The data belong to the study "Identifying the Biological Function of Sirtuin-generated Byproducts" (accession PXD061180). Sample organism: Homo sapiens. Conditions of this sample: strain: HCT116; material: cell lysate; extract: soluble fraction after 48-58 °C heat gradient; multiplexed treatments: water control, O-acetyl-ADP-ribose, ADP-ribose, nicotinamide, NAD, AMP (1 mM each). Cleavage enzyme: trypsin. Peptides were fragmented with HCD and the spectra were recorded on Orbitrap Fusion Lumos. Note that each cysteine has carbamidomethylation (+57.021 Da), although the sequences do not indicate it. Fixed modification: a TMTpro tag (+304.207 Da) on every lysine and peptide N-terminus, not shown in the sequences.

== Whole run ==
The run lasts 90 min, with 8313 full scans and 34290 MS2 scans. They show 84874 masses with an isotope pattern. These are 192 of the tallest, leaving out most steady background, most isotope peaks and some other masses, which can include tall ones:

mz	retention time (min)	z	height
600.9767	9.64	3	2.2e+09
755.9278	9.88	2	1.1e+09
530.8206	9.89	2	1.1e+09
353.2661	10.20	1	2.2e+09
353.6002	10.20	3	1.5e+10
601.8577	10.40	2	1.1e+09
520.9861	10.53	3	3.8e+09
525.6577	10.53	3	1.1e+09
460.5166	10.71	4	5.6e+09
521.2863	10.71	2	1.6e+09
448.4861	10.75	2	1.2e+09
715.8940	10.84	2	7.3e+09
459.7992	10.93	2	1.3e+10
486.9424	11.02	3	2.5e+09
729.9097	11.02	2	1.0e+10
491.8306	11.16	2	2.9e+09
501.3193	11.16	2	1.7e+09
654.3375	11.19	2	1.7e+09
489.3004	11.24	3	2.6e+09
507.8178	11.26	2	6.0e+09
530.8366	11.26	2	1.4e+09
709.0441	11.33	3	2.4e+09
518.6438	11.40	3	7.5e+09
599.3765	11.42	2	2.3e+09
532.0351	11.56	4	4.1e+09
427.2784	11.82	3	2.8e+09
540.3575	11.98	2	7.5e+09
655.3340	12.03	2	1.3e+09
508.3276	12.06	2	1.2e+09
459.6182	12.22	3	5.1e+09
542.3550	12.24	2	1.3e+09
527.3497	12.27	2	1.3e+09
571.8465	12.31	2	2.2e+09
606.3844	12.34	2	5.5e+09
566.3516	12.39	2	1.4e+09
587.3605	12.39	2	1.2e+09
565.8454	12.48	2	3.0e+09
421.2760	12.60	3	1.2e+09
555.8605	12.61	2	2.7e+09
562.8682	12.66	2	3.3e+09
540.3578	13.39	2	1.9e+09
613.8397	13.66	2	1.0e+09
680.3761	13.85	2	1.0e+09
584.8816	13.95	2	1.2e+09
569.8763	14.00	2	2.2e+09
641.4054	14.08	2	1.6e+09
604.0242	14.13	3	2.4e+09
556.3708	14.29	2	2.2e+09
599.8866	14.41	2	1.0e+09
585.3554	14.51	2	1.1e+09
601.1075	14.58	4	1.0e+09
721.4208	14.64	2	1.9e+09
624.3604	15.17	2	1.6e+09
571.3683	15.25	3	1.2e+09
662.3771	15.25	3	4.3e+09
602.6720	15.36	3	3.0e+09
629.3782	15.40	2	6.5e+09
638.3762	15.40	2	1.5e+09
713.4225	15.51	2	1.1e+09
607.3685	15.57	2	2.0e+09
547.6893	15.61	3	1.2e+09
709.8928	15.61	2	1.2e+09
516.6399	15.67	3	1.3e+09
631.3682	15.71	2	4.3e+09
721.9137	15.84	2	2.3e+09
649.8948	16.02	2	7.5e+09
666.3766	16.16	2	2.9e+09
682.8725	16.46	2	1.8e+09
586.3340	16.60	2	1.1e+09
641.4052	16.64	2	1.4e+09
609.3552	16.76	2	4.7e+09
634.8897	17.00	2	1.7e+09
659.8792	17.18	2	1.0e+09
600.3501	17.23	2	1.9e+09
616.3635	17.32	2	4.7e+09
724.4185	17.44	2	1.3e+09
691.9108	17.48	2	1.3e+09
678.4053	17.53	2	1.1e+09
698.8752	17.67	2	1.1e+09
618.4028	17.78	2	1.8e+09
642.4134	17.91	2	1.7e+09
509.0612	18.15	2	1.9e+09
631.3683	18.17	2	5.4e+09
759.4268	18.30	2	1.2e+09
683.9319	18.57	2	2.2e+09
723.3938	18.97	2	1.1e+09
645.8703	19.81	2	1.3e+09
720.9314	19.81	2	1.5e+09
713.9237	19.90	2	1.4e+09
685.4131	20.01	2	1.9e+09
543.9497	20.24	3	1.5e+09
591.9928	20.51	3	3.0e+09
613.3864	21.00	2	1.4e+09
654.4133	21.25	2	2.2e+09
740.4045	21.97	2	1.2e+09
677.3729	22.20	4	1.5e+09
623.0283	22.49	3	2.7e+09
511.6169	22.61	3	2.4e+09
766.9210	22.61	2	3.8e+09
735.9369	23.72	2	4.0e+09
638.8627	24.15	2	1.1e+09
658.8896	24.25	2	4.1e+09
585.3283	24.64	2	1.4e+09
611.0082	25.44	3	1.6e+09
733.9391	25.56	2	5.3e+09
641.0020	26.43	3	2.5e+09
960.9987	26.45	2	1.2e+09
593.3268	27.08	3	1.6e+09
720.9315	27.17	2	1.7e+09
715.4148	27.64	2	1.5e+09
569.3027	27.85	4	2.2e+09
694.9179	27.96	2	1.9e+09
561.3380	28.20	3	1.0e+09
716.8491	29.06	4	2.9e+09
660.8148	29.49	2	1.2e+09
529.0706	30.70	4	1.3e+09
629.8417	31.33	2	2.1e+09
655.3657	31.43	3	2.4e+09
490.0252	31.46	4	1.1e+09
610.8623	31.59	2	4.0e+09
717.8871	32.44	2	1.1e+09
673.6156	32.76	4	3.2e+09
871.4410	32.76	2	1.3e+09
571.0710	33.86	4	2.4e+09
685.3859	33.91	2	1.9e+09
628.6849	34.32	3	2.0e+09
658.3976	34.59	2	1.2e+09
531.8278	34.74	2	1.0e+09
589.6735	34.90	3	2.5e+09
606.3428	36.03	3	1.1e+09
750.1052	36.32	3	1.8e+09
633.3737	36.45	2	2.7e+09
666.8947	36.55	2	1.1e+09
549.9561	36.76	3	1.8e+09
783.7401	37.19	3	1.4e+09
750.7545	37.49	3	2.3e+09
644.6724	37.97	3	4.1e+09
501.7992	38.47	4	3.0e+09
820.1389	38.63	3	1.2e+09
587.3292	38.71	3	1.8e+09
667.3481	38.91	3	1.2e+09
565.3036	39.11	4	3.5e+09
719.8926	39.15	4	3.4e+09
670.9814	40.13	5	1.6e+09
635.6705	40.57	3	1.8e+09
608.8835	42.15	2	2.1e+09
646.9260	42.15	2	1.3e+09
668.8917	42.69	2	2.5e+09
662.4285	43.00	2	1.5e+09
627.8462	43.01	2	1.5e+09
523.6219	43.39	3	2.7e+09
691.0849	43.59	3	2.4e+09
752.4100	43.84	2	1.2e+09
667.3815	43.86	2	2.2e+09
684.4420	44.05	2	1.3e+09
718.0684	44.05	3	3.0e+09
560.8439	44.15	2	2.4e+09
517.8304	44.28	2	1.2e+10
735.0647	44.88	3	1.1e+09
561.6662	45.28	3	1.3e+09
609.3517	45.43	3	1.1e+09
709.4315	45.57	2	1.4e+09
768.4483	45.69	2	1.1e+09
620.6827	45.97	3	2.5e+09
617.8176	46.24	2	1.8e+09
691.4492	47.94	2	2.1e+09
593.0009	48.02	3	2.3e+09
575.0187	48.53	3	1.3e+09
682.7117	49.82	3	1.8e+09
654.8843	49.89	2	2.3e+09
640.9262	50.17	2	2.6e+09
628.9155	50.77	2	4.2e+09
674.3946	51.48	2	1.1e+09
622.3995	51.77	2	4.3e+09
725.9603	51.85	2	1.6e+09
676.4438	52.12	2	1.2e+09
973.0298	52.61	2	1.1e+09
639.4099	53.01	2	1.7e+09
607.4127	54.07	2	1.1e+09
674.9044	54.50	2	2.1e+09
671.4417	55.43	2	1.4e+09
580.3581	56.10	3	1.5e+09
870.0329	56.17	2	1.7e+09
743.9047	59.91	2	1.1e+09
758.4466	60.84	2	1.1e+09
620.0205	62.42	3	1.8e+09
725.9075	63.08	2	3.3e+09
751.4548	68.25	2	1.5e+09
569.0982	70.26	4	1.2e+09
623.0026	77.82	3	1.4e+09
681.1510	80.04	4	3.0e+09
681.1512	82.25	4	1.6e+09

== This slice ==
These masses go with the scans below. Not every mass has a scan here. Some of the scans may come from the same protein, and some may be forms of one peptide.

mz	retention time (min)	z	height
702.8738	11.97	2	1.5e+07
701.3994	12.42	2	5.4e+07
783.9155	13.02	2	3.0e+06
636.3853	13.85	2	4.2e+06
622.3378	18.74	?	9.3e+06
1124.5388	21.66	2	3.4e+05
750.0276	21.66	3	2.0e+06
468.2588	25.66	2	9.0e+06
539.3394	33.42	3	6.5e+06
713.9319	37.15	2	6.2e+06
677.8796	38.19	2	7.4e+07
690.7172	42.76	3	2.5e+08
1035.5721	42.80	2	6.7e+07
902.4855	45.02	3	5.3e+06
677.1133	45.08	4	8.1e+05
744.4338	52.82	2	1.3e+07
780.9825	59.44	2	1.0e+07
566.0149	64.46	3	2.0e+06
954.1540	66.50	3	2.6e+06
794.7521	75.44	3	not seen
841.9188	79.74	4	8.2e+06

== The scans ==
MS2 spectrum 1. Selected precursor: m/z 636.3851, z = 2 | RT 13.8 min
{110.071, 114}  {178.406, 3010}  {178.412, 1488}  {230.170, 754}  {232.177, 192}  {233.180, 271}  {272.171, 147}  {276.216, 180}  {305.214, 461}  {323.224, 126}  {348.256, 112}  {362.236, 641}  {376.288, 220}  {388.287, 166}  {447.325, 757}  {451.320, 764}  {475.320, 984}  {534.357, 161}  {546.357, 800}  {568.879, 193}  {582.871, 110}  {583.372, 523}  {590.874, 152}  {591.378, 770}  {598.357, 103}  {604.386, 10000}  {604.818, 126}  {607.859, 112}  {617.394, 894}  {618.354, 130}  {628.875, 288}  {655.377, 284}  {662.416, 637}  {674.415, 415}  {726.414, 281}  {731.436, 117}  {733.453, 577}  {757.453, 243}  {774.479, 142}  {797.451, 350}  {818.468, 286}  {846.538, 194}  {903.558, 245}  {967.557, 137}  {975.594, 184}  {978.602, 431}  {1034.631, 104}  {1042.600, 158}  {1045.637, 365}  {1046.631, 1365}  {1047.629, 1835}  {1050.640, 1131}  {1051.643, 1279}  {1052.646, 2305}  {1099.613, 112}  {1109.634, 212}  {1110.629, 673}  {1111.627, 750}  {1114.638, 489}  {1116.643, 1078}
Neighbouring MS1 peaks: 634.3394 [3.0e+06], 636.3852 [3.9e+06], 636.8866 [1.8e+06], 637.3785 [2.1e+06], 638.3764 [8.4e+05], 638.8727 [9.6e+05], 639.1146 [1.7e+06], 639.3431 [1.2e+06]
Ranked matches:
1) GIAAGM(ox)K | almost certain, 99%
Assignments:
451.320: y1
598.357: y2
655.377: y3
726.414: y4
797.451: y5
362.236: b1
475.320: b2
546.357: b3
617.394: b4
674.415: b5
534.357: y2-CH4SO
591.378: y3-CH4SO
662.416: y4-CH4SO
733.453: y5-CH4SO
846.538: y6-CH4SO
757.453: b6-CH4SO
447.325: a2
604.386: precursor-CH4SO++
305.214: tag ion

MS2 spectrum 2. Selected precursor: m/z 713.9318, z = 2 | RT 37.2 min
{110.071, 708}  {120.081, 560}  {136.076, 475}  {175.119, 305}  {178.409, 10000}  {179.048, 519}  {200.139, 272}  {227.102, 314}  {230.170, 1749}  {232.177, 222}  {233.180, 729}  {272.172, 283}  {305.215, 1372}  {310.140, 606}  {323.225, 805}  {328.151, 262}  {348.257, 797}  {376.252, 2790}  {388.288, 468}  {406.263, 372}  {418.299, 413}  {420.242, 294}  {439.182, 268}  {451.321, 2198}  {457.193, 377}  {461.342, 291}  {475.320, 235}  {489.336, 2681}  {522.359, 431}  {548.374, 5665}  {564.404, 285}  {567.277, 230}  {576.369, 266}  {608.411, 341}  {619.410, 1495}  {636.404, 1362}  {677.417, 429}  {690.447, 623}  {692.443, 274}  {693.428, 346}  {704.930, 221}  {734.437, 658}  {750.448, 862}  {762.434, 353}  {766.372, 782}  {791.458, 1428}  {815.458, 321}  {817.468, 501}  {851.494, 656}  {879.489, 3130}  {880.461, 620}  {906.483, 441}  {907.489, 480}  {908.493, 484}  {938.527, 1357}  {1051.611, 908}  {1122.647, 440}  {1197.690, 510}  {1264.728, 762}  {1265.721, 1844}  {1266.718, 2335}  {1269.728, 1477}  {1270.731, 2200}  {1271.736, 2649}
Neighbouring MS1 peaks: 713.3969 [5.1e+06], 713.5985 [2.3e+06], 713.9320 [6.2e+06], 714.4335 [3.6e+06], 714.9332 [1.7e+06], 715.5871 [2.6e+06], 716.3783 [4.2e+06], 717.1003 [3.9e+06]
Ranked matches:
1) ALFGGEPK | almost certain, 99%
Assignments:
451.321: y1
548.374: y2
677.417: y3
734.437: y4
791.458: y5
938.527: y6
1051.611: y7
376.252: b1
489.336: b2
636.404: b3
693.428: b4
750.448: b5
879.489: b6
348.257: a1
461.342: a2
608.411: a3
851.494: a6
704.930: precursor-H2O++
120.081: imm. F
305.215: tag ion

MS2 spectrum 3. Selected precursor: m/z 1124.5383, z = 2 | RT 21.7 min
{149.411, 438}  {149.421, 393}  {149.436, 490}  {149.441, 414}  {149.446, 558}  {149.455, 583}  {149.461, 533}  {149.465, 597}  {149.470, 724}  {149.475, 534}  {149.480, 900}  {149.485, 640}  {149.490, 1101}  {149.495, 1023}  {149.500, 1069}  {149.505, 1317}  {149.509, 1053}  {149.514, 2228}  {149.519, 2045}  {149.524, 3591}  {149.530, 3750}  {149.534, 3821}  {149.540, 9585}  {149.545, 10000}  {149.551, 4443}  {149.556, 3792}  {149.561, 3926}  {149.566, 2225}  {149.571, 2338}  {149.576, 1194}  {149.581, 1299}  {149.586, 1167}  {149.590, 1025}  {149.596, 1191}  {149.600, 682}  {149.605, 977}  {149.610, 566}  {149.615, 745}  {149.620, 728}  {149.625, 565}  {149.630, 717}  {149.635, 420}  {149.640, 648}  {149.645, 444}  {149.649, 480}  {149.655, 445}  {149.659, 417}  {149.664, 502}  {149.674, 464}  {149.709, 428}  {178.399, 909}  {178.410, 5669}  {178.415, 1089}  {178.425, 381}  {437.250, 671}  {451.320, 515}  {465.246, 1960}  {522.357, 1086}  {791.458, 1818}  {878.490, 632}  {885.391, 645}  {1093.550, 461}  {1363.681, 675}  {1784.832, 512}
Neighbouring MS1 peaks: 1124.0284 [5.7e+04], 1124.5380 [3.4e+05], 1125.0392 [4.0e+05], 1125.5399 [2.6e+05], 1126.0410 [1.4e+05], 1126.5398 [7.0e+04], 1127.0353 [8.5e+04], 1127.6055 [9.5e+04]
Ranked matches:
1) CPYCPMEQSPGDAK | highly likely, 90%
Assignments:
451.320: y1
522.357: y2
791.458: y5
878.490: y6
1363.681: y10
465.246: b1
885.391: b4
437.250: a1

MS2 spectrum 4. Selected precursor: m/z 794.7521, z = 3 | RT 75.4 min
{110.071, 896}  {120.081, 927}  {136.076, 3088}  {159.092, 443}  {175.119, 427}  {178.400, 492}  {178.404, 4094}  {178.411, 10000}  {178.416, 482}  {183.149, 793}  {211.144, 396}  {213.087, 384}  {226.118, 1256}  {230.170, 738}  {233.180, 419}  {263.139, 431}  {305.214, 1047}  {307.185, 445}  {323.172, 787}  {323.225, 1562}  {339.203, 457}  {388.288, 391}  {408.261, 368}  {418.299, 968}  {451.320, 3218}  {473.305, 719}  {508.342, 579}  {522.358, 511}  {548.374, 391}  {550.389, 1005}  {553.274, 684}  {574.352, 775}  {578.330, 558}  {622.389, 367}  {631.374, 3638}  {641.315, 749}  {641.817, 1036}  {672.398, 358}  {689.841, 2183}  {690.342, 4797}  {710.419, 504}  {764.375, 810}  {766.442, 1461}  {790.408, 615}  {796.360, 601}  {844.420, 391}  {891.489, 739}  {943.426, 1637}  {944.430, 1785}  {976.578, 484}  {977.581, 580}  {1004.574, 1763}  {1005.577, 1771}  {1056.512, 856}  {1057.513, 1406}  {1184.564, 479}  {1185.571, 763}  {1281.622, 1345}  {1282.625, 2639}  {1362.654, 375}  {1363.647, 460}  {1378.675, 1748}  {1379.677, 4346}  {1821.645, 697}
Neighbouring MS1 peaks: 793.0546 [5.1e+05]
Ranked matches:
1) PATGYPLPPQIFNESQYR | almost certain, 99%
Assignments:
175.119: y1
553.274: y4
796.360: y6
943.426: y7
1056.512: y8
1184.564: y9
1281.622: y10
641.315: y10++
1378.675: y11
689.841: y11++
473.305: b2
574.352: b3
631.374: b4
891.489: b6
1004.574: b7
976.578: a7
323.172: int PPQ
339.203: int PQI
120.081: imm. F
136.076: imm. Y
305.214: tag ion
641.817: y10++ isotope
944.430: y7 isotope
977.581: a7 isotope
1005.577: b7 isotope

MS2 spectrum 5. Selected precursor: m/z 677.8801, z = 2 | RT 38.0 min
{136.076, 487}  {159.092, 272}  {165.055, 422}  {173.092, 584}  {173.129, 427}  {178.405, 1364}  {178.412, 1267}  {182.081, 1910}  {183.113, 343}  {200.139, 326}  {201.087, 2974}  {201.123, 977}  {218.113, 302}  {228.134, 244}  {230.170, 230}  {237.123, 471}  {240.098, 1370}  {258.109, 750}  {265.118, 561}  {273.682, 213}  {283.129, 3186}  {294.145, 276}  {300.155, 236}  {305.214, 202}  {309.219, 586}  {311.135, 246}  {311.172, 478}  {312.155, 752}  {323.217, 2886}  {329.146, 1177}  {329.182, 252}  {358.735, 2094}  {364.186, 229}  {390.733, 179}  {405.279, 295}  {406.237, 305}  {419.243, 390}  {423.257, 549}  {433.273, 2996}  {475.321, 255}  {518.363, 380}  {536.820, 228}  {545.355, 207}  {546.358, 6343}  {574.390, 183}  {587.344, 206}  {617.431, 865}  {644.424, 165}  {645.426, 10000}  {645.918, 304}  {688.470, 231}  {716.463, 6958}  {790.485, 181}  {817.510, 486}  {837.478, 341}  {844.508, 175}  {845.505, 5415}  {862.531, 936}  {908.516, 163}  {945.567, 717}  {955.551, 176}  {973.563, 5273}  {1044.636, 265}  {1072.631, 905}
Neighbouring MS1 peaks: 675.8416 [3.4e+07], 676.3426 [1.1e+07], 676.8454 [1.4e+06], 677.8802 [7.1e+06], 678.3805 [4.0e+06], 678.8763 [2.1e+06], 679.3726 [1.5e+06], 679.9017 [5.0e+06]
Ranked matches:
1) QLVAEQVTY | almost certain, 99%
Assignments:
182.081: y1
283.129: y2
433.273: b1
546.358: b2
645.426: b3
716.463: b4
845.505: b5
973.563: b6
1072.631: b7
265.118: y2-H2O
364.186: y3-H2O
955.551: b6-H2O
405.279: a1
518.363: a2
617.431: a3
688.470: a4
817.510: a5
945.567: a6
1044.636: a7
173.092: int AE-CO
173.129: int VT-CO
183.113: int VT-H2O
200.139: int QV-CO
201.087: int AE
201.123: int VT
228.134: int QV
240.098: int EQ-H2O
258.109: int EQ
300.155: int VAE
311.135: int AEQ-H2O
311.172: int QVT-H2O
329.146: int AEQ
329.182: int QVT
136.076: imm. Y
305.214: tag ion

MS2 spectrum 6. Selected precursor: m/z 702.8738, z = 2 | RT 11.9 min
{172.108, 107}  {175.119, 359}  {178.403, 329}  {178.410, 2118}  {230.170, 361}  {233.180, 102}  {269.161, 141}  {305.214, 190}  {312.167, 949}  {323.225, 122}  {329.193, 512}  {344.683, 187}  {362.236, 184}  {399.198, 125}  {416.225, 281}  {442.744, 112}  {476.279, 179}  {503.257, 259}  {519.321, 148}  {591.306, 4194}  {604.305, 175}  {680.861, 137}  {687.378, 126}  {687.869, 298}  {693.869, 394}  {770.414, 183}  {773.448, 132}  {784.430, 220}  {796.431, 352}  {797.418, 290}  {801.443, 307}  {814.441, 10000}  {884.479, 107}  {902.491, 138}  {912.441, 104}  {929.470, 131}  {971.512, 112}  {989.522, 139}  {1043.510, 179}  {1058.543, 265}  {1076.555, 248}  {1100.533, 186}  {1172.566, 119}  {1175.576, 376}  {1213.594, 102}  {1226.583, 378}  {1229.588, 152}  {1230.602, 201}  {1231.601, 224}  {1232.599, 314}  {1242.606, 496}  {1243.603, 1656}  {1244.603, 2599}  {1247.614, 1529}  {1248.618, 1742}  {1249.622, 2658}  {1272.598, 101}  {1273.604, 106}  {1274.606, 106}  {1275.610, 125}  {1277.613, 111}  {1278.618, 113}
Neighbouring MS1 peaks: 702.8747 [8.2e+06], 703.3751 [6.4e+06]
Ranked matches:
1) GNDPLTSSPGR | almost certain, 99%
Assignments:
175.119: y1
329.193: y3
416.225: y4
503.257: y5
604.305: y6
814.441: y8
929.470: y9
1043.510: y10
362.236: b1
476.279: b2
591.306: b3
801.443: b5
902.491: b6
989.522: b7
1076.555: b8
312.167: y3-NH3
399.198: y4-NH3
796.431: y8-H2O
797.418: y8-NH3
912.441: y9-NH3
884.479: b6-H2O
971.512: b7-H2O
1058.543: b8-H2O
1213.594: b10-NH3
773.448: a5
693.869: precursor-H2O++
305.214: tag ion

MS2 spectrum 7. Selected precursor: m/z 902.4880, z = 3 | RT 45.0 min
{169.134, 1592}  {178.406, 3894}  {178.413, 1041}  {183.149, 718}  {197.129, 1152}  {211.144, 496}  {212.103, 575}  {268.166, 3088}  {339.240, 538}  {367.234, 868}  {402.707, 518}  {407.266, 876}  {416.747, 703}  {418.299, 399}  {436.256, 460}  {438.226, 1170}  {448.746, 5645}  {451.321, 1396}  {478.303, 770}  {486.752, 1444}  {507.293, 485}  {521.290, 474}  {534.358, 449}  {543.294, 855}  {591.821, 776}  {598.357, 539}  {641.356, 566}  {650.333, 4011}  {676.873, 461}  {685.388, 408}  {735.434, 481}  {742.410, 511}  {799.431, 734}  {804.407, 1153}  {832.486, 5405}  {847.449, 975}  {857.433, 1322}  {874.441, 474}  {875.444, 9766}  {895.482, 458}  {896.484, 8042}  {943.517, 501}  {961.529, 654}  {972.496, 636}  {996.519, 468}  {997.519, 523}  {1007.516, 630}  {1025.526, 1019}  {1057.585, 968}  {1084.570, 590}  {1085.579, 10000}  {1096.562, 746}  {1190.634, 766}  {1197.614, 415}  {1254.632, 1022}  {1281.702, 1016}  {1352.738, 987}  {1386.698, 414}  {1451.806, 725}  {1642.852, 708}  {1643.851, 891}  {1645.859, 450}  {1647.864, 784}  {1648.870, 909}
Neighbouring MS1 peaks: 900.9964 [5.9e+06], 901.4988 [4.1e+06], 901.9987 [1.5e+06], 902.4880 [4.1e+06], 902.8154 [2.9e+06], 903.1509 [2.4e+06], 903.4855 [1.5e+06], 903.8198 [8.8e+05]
Ranked matches:
1) SEEPGAPLPVAVGTAEPGGSM(ox)K | highly likely, 90%
Assignments:
451.321: y1
598.357: y2
685.388: y3
742.410: y4
799.431: y5
896.484: y6
448.746: y6++
1025.526: y7
1096.562: y8
1197.614: y9
1254.632: y10
521.290: b2
650.333: b3
804.407: b5
875.444: b6
972.496: b7
1085.579: b8
1281.702: b10
1352.738: b11
1451.806: b12
534.358: y2-CH4SO
735.434: y5-CH4SO
832.486: y6-CH4SO
416.747: y6-CH4SO++
961.529: y7-CH4SO
1007.516: y7-H2O
1190.634: y10-CH4SO
1084.570: y20-NH3++
857.433: b6-H2O
847.449: a6
1057.585: a8
169.134: int PV-CO
183.149: int PL-CO
197.129: int PV
211.144: int PL
212.103: int PGG
268.166: int PVA
367.234: int PVAV
407.266: int PLPV
436.256: int PGAPL
478.303: int PLPVA

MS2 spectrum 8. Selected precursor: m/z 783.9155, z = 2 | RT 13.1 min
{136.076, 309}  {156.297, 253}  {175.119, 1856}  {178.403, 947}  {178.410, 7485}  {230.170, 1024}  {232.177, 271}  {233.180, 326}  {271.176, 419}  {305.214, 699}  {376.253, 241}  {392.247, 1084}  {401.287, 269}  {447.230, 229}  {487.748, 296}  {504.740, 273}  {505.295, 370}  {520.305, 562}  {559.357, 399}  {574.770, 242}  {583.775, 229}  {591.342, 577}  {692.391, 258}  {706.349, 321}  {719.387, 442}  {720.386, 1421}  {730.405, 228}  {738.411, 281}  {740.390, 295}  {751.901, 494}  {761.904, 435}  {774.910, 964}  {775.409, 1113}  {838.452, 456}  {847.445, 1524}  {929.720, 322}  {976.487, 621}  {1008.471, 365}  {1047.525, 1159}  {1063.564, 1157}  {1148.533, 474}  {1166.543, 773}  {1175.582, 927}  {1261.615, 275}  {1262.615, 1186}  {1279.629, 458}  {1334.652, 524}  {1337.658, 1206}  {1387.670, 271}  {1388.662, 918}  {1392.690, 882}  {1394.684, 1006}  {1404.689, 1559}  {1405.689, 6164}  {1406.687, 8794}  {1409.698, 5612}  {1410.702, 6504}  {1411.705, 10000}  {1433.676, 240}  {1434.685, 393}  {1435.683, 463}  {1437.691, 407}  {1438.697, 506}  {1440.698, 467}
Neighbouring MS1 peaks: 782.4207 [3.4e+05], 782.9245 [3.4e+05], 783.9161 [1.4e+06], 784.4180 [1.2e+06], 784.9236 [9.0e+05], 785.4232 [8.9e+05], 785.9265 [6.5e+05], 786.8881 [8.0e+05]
Ranked matches:
1) SQAEQCGTLIR | almost certain, 99%
Assignments:
175.119: y1
401.287: y3
559.357: y5
719.387: y6
847.445: y7
976.487: y8
1047.525: y9
1175.582: y10
392.247: b1
520.305: b2
591.342: b3
720.386: b4
1008.471: b6
1166.543: b8
1279.629: b9
271.176: y2-NH3
1148.533: b8-H2O
1261.615: b9-H2O
692.391: a4
774.910: precursor-H2O++
775.409: precursor-NH3++
305.214: tag ion

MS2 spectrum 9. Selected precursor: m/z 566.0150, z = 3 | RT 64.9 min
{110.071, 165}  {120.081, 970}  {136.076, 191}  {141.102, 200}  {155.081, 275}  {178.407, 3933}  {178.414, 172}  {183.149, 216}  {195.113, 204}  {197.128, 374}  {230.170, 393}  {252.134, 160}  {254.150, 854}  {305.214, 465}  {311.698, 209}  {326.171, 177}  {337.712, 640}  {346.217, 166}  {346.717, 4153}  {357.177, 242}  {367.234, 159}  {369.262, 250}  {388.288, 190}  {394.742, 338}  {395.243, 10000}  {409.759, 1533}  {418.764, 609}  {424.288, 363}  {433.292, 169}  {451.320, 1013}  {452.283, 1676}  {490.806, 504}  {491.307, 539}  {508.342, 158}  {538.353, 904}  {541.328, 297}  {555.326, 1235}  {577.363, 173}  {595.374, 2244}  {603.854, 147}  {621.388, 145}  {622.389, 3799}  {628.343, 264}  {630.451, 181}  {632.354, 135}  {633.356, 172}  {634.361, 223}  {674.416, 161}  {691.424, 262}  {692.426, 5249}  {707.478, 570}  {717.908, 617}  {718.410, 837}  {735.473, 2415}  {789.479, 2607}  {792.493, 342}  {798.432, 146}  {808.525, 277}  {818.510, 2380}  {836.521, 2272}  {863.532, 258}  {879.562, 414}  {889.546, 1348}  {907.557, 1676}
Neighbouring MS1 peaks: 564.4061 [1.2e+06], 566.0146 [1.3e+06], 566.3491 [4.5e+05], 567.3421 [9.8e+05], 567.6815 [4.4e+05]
Ranked matches:
1) FLGLTAPPGSK | almost certain, 99%
Assignments:
451.320: y1
538.353: y2
595.374: y3
692.426: y4
346.717: y4++
789.479: y5
395.243: y5++
452.283: b1
622.389: b3
735.473: b4
836.521: b5
907.557: b6
577.363: y3-H2O
674.416: y4-H2O
337.712: y4-H2O++
818.510: b5-H2O
889.546: b6-H2O
424.288: a1
707.478: a4
808.525: a5
879.562: a6
155.081: int PG
195.113: int PP
252.134: int PPG
120.081: imm. F
305.214: tag ion

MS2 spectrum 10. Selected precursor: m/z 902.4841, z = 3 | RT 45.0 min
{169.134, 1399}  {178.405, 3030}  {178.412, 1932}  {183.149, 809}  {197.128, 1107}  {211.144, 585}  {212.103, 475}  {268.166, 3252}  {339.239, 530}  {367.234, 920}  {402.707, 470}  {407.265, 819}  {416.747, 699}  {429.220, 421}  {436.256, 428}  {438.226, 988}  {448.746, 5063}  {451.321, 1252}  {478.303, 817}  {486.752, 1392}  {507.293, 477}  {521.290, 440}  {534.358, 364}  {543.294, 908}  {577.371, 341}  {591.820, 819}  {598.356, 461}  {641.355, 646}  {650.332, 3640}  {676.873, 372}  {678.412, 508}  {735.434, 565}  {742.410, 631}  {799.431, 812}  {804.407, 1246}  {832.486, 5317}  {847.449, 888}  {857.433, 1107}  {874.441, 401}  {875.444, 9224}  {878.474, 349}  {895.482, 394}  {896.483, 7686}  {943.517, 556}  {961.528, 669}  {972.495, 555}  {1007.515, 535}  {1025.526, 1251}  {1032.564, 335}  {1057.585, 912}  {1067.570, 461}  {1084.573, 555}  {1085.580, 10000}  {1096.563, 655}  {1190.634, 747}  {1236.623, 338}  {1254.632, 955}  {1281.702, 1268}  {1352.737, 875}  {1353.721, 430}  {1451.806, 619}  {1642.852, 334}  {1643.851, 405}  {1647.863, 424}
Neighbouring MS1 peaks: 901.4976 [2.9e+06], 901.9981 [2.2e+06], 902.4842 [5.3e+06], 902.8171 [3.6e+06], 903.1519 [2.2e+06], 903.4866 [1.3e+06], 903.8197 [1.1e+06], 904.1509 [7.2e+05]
The same precursor as scan 7 and at about the same time. Shared peaks include scan 7's y2, y4, y5, y6, y6++, y7, y8 and y10.
Ranked matches:
1) SEEPGAPLPVAVGTAEPGGSM(ox)K | almost certain, 99%
Assignments:
451.321: y1
598.356: y2
742.410: y4
799.431: y5
896.483: y6
448.746: y6++
1025.526: y7
1096.563: y8
1254.632: y10
521.290: b2
650.332: b3
804.407: b5
875.444: b6
972.495: b7
1085.580: b8
1281.702: b10
1352.737: b11
1451.806: b12
534.358: y2-CH4SO
678.412: y4-CH4SO
735.434: y5-CH4SO
832.486: y6-CH4SO
878.474: y6-H2O
416.747: y6-CH4SO++
961.528: y7-CH4SO
1007.515: y7-H2O
1032.564: y8-CH4SO
1190.634: y10-CH4SO
1236.623: y10-H2O
1084.573: y20-NH3++
857.433: b6-H2O
1067.570: b8-H2O
847.449: a6
1057.585: a8
169.134: int PV-CO
183.149: int PL-CO
197.128: int PV
211.144: int PL
212.103: int PGG
268.166: int PVA
367.234: int PVAV
407.265: int PLPV
436.256: int PGAPL
478.303: int PLPVA
577.371: int PLPVAV

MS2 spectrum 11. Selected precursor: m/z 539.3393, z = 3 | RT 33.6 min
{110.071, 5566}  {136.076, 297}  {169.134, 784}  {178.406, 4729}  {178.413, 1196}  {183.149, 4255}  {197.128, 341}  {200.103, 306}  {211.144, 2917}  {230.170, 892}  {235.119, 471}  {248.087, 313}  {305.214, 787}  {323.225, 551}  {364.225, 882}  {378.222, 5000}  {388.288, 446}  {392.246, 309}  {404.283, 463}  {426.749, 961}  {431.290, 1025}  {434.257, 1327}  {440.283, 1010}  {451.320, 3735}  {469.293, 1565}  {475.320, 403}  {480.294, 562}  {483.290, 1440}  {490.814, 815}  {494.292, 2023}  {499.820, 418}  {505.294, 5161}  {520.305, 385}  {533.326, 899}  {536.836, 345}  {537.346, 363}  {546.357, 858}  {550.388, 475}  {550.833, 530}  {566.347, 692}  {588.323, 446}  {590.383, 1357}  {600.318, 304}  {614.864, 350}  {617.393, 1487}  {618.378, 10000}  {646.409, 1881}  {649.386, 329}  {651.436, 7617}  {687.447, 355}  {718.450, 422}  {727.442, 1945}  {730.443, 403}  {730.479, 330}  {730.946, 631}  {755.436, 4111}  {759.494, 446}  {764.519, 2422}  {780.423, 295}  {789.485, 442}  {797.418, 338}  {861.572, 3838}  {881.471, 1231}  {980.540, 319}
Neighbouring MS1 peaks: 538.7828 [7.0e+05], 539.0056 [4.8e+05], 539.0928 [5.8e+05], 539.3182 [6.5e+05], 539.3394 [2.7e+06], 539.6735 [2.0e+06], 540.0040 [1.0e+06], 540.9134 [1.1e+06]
Ranked matches:
1) EAIHPLLSK | almost certain, 99%
Assignments:
451.320: y1
651.436: y3
764.519: y4
861.572: y5
431.290: y5++
499.820: y6++
434.257: b1
505.294: b2
618.378: b3
755.436: b4
378.222: b4++
426.749: b5++
483.290: b6++
490.814: y6-H2O++
590.383: a3
727.442: a4
183.149: int PL-CO
211.144: int PL
235.119: int HP
110.071: imm. H
305.214: tag ion

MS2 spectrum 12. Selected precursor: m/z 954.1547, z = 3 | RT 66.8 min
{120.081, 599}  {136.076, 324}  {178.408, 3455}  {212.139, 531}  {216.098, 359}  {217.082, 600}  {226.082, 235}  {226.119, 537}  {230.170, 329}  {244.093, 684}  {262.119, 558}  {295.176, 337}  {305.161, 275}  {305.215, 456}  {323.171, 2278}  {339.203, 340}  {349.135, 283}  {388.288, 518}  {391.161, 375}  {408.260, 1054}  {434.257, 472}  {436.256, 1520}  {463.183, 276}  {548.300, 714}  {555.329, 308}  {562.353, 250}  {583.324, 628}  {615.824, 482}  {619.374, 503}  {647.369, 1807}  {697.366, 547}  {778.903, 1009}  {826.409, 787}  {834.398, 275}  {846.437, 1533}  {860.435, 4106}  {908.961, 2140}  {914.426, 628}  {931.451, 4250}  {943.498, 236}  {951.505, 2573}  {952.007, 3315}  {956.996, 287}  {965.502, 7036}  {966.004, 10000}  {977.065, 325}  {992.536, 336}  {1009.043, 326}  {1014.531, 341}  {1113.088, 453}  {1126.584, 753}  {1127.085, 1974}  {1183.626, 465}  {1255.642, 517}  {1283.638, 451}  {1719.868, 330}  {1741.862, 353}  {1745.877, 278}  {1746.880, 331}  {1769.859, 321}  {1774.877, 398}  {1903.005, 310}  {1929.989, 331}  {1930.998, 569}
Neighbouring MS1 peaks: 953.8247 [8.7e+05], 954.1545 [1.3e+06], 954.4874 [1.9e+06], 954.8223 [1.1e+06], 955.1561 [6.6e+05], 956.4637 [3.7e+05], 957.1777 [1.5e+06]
Ranked matches:
1) ENVPENSRPATGYPLPPQIFNES | almost certain, 99%
Assignments:
349.135: y3
834.398: y7
931.451: y8
434.257: b1
548.300: b2
647.369: b3
615.824: b8++
778.903: b12++
1719.868: b13
860.435: b13++
908.961: b14++
1929.989: b15
965.502: b15++
1126.584: b18++
217.082: y2-H2O
914.426: y8-NH3
956.996: b15-NH3++
619.374: a3
323.171: int PPQ
339.203: int PQI
391.161: int FNE
436.256: int LPPQ
583.324: int PPQIF
697.366: int PPQIFN
120.081: imm. F
136.076: imm. Y
305.215: tag ion
966.004: b15++ isotope
1127.085: b18++ isotope
1930.998: b15 isotope

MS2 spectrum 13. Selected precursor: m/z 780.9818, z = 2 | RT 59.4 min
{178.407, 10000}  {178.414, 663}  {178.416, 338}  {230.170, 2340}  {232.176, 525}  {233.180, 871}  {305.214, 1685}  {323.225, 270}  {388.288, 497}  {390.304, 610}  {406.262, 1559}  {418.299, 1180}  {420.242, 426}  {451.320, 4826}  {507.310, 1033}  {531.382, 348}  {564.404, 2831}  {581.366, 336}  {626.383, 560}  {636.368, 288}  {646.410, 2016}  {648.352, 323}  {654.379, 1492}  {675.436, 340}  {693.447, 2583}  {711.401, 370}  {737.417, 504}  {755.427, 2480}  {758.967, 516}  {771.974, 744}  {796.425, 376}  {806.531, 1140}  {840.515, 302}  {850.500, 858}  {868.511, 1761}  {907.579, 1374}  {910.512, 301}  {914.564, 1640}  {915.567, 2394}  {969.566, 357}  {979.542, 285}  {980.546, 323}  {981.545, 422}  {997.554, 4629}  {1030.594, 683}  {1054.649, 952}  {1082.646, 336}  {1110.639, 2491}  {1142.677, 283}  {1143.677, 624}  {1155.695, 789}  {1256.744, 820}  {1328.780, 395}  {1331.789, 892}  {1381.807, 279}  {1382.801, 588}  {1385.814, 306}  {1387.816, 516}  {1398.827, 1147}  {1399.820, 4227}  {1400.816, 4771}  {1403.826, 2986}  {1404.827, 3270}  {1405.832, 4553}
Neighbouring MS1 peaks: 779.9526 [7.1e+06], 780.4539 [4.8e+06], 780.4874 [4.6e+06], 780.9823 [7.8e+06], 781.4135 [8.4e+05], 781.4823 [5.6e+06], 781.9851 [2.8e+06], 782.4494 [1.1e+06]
Ranked matches:
1) TTFTIEIK | almost certain, 99%
Assignments:
451.320: y1
564.404: y2
693.447: y3
806.531: y4
907.579: y5
1054.649: y6
1155.695: y7
406.262: b1
507.310: b2
654.379: b3
755.427: b4
868.511: b5
997.554: b6
1110.639: b7
675.436: y3-H2O
636.368: b3-H2O
737.417: b4-H2O
850.500: b5-H2O
979.542: b6-H2O
626.383: a3
840.515: a5
1082.646: a7
771.974: precursor-H2O++
305.214: tag ion
980.546: b6-H2O isotope

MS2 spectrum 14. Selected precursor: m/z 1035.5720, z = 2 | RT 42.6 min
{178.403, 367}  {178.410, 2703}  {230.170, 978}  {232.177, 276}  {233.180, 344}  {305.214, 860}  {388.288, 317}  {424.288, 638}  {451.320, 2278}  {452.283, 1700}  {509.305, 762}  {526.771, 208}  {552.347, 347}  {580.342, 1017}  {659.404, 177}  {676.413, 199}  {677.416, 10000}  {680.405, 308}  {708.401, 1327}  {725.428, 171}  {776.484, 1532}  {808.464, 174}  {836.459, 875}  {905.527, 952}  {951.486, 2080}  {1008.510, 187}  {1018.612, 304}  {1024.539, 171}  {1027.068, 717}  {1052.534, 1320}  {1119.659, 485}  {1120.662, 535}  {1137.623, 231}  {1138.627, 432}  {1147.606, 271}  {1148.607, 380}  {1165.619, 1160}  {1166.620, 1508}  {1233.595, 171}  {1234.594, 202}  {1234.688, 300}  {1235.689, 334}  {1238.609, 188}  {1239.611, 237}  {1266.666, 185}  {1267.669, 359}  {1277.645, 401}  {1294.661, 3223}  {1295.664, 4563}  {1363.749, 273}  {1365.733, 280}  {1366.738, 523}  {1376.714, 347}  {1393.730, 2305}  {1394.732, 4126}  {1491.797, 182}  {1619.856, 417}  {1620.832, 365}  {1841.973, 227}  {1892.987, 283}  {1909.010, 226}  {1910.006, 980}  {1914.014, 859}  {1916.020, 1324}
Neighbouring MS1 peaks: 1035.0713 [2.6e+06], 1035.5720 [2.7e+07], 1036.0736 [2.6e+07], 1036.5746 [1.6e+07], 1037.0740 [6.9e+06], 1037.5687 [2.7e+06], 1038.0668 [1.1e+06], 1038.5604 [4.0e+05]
Ranked matches:
1) FGAQQDTIEVPEK | almost certain, 99%
Assignments:
451.320: y1
677.416: y3
776.484: y4
905.527: y5
1018.612: y6
1119.659: y7
1234.688: y8
452.283: b1
509.305: b2
580.342: b3
708.401: b4
836.459: b5
951.486: b6
1052.534: b7
1165.619: b8
1294.661: b9
1393.730: b10
659.404: y3-H2O
1147.606: b8-H2O
1277.645: b9-NH3
1376.714: b10-NH3
424.288: a1
552.347: a3
680.405: a4
808.464: a5
1024.539: a7
1137.623: a8
1266.666: a9
1365.733: a10
1027.068: precursor-NH3++
305.214: tag ion
1120.662: y7 isotope
1148.607: b8-H2O isotope
1166.620: b8 isotope
1235.689: y8 isotope
1295.664: b9 isotope

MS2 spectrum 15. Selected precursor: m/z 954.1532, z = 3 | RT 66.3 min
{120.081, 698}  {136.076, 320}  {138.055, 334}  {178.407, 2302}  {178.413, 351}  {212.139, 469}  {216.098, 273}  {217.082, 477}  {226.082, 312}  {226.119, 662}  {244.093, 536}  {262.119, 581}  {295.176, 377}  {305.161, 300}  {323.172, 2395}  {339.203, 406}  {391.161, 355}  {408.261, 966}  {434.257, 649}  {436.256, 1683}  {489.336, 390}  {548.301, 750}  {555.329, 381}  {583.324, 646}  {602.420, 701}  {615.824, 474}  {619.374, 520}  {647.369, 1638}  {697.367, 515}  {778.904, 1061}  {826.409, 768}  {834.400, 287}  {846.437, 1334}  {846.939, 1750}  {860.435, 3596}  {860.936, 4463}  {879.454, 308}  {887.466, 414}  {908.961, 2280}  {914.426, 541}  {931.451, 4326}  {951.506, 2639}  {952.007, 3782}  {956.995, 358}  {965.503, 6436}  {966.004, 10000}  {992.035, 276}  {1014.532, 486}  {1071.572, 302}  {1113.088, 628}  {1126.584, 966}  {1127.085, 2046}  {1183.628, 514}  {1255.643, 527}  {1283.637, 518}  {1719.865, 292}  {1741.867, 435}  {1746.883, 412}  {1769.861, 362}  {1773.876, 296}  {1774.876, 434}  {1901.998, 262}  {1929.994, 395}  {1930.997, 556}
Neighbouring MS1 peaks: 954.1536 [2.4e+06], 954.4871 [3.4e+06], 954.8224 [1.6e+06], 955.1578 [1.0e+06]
The same precursor as scan 12 and at about the same time. Shared peaks include that scan's b13, b13++, b14++, b15, b15++, b18++, y7 and y8.
Ranked matches:
1) ENVPENSRPATGYPLPPQIFNES | highly likely, 90%
Assignments:
834.400: y7
931.451: y8
434.257: b1
548.301: b2
647.369: b3
615.824: b8++
778.904: b12++
1719.865: b13
860.435: b13++
908.961: b14++
1929.994: b15
965.503: b15++
1126.584: b18++
217.082: y2-H2O
914.426: y8-NH3
956.995: b15-NH3++
619.374: a3
1901.998: a15
323.172: int PPQ
339.203: int PQI
391.161: int FNE
436.256: int LPPQ
583.324: int PPQIF
697.367: int PPQIFN
120.081: imm. F
136.076: imm. Y
860.936: b13++ isotope
966.004: b15++ isotope
1127.085: b18++ isotope
1930.997: b15 isotope

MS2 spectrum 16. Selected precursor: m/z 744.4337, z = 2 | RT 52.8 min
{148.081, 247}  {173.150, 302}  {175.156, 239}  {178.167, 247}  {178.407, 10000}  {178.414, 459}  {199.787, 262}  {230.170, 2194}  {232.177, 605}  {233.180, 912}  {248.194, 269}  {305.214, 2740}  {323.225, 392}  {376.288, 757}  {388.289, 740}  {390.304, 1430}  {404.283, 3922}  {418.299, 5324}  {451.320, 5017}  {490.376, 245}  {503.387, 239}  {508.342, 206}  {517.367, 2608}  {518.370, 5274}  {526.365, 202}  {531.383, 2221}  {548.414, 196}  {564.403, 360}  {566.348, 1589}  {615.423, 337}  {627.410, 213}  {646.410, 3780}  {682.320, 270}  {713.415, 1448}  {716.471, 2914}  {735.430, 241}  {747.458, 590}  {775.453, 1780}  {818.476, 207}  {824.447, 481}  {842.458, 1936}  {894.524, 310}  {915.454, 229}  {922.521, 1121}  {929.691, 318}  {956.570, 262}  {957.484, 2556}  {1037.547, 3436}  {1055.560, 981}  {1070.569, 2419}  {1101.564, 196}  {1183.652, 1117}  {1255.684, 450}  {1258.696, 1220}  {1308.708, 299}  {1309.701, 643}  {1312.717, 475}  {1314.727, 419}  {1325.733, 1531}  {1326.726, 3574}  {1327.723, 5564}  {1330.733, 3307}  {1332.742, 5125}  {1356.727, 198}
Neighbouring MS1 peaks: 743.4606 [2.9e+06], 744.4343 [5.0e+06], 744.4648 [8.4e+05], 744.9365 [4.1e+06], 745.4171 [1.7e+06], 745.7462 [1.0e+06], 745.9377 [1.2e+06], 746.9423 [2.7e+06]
Ranked matches:
1) LIDEFDK | almost certain, 99%
Assignments:
451.320: y1
566.348: y2
713.415: y3
842.458: y4
957.484: y5
1070.569: y6
418.299: b1
531.383: b2
646.410: b3
775.453: b4
922.521: b5
1037.547: b6
824.447: y4-H2O
390.304: a1
503.387: a2
747.458: a4
894.524: a5
735.430: precursor-H2O++
305.214: tag ion

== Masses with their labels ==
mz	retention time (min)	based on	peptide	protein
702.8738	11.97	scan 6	GNDPLTSSPGR	MCM2
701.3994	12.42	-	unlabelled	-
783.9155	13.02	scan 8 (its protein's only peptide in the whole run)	SQAEQCGTLIR	MED24 (rests on one peptide)
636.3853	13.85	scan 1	GIAAGM(ox)K	EPHB2 (or a close relative)
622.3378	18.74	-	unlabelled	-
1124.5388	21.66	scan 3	CPYCPMEQSPGDAK	RMND5A
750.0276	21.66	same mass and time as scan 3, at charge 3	CPYCPMEQSPGDAK	RMND5A
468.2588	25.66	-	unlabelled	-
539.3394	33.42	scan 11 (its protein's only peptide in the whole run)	EAIHPLLSK	CMTR2 (rests on one peptide)
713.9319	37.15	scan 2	ALFGGEPK	MCM2
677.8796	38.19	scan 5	QLVAEQVTY	MCM2
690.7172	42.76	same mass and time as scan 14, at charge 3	FGAQQDTIEVPEK	MCM2
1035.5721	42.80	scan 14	FGAQQDTIEVPEK	MCM2
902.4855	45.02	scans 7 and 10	SEEPGAPLPVAVGTAEPGGSM(ox)K	SMTN
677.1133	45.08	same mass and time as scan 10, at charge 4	SEEPGAPLPVAVGTAEPGGSM(ox)K	SMTN
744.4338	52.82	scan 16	LIDEFDK	MCM2
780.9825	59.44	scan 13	TTFTIEIK	SMTN
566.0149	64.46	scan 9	FLGLTAPPGSK	SH3BGRL
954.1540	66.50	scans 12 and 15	ENVPENSRPATGYPLPPQIFNES	SH3BGRL
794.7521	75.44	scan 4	PATGYPLPPQIFNESQYR	SH3BGRL
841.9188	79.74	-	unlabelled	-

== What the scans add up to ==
- Scans 2, 5, 6, 14 and 16: 5 peptides of DNA replication licensing factor MCM2 (MCM2, P49736). These scans cover residues 20-30, 498-505, 585-591, 838-846 and 851-863 of its 904 residues.
- Scans 4, 9, 12 and 15: 3 peptides of Adapter SH3BGRL (SH3BGRL, O75368). These scans cover residues 51-76 and 94-104 of its 114 residues.
- Scans 7, 10 and 13: 2 peptides of Smoothelin (SMTN, P53814). These scans cover residues 437-466 of its 917 residues.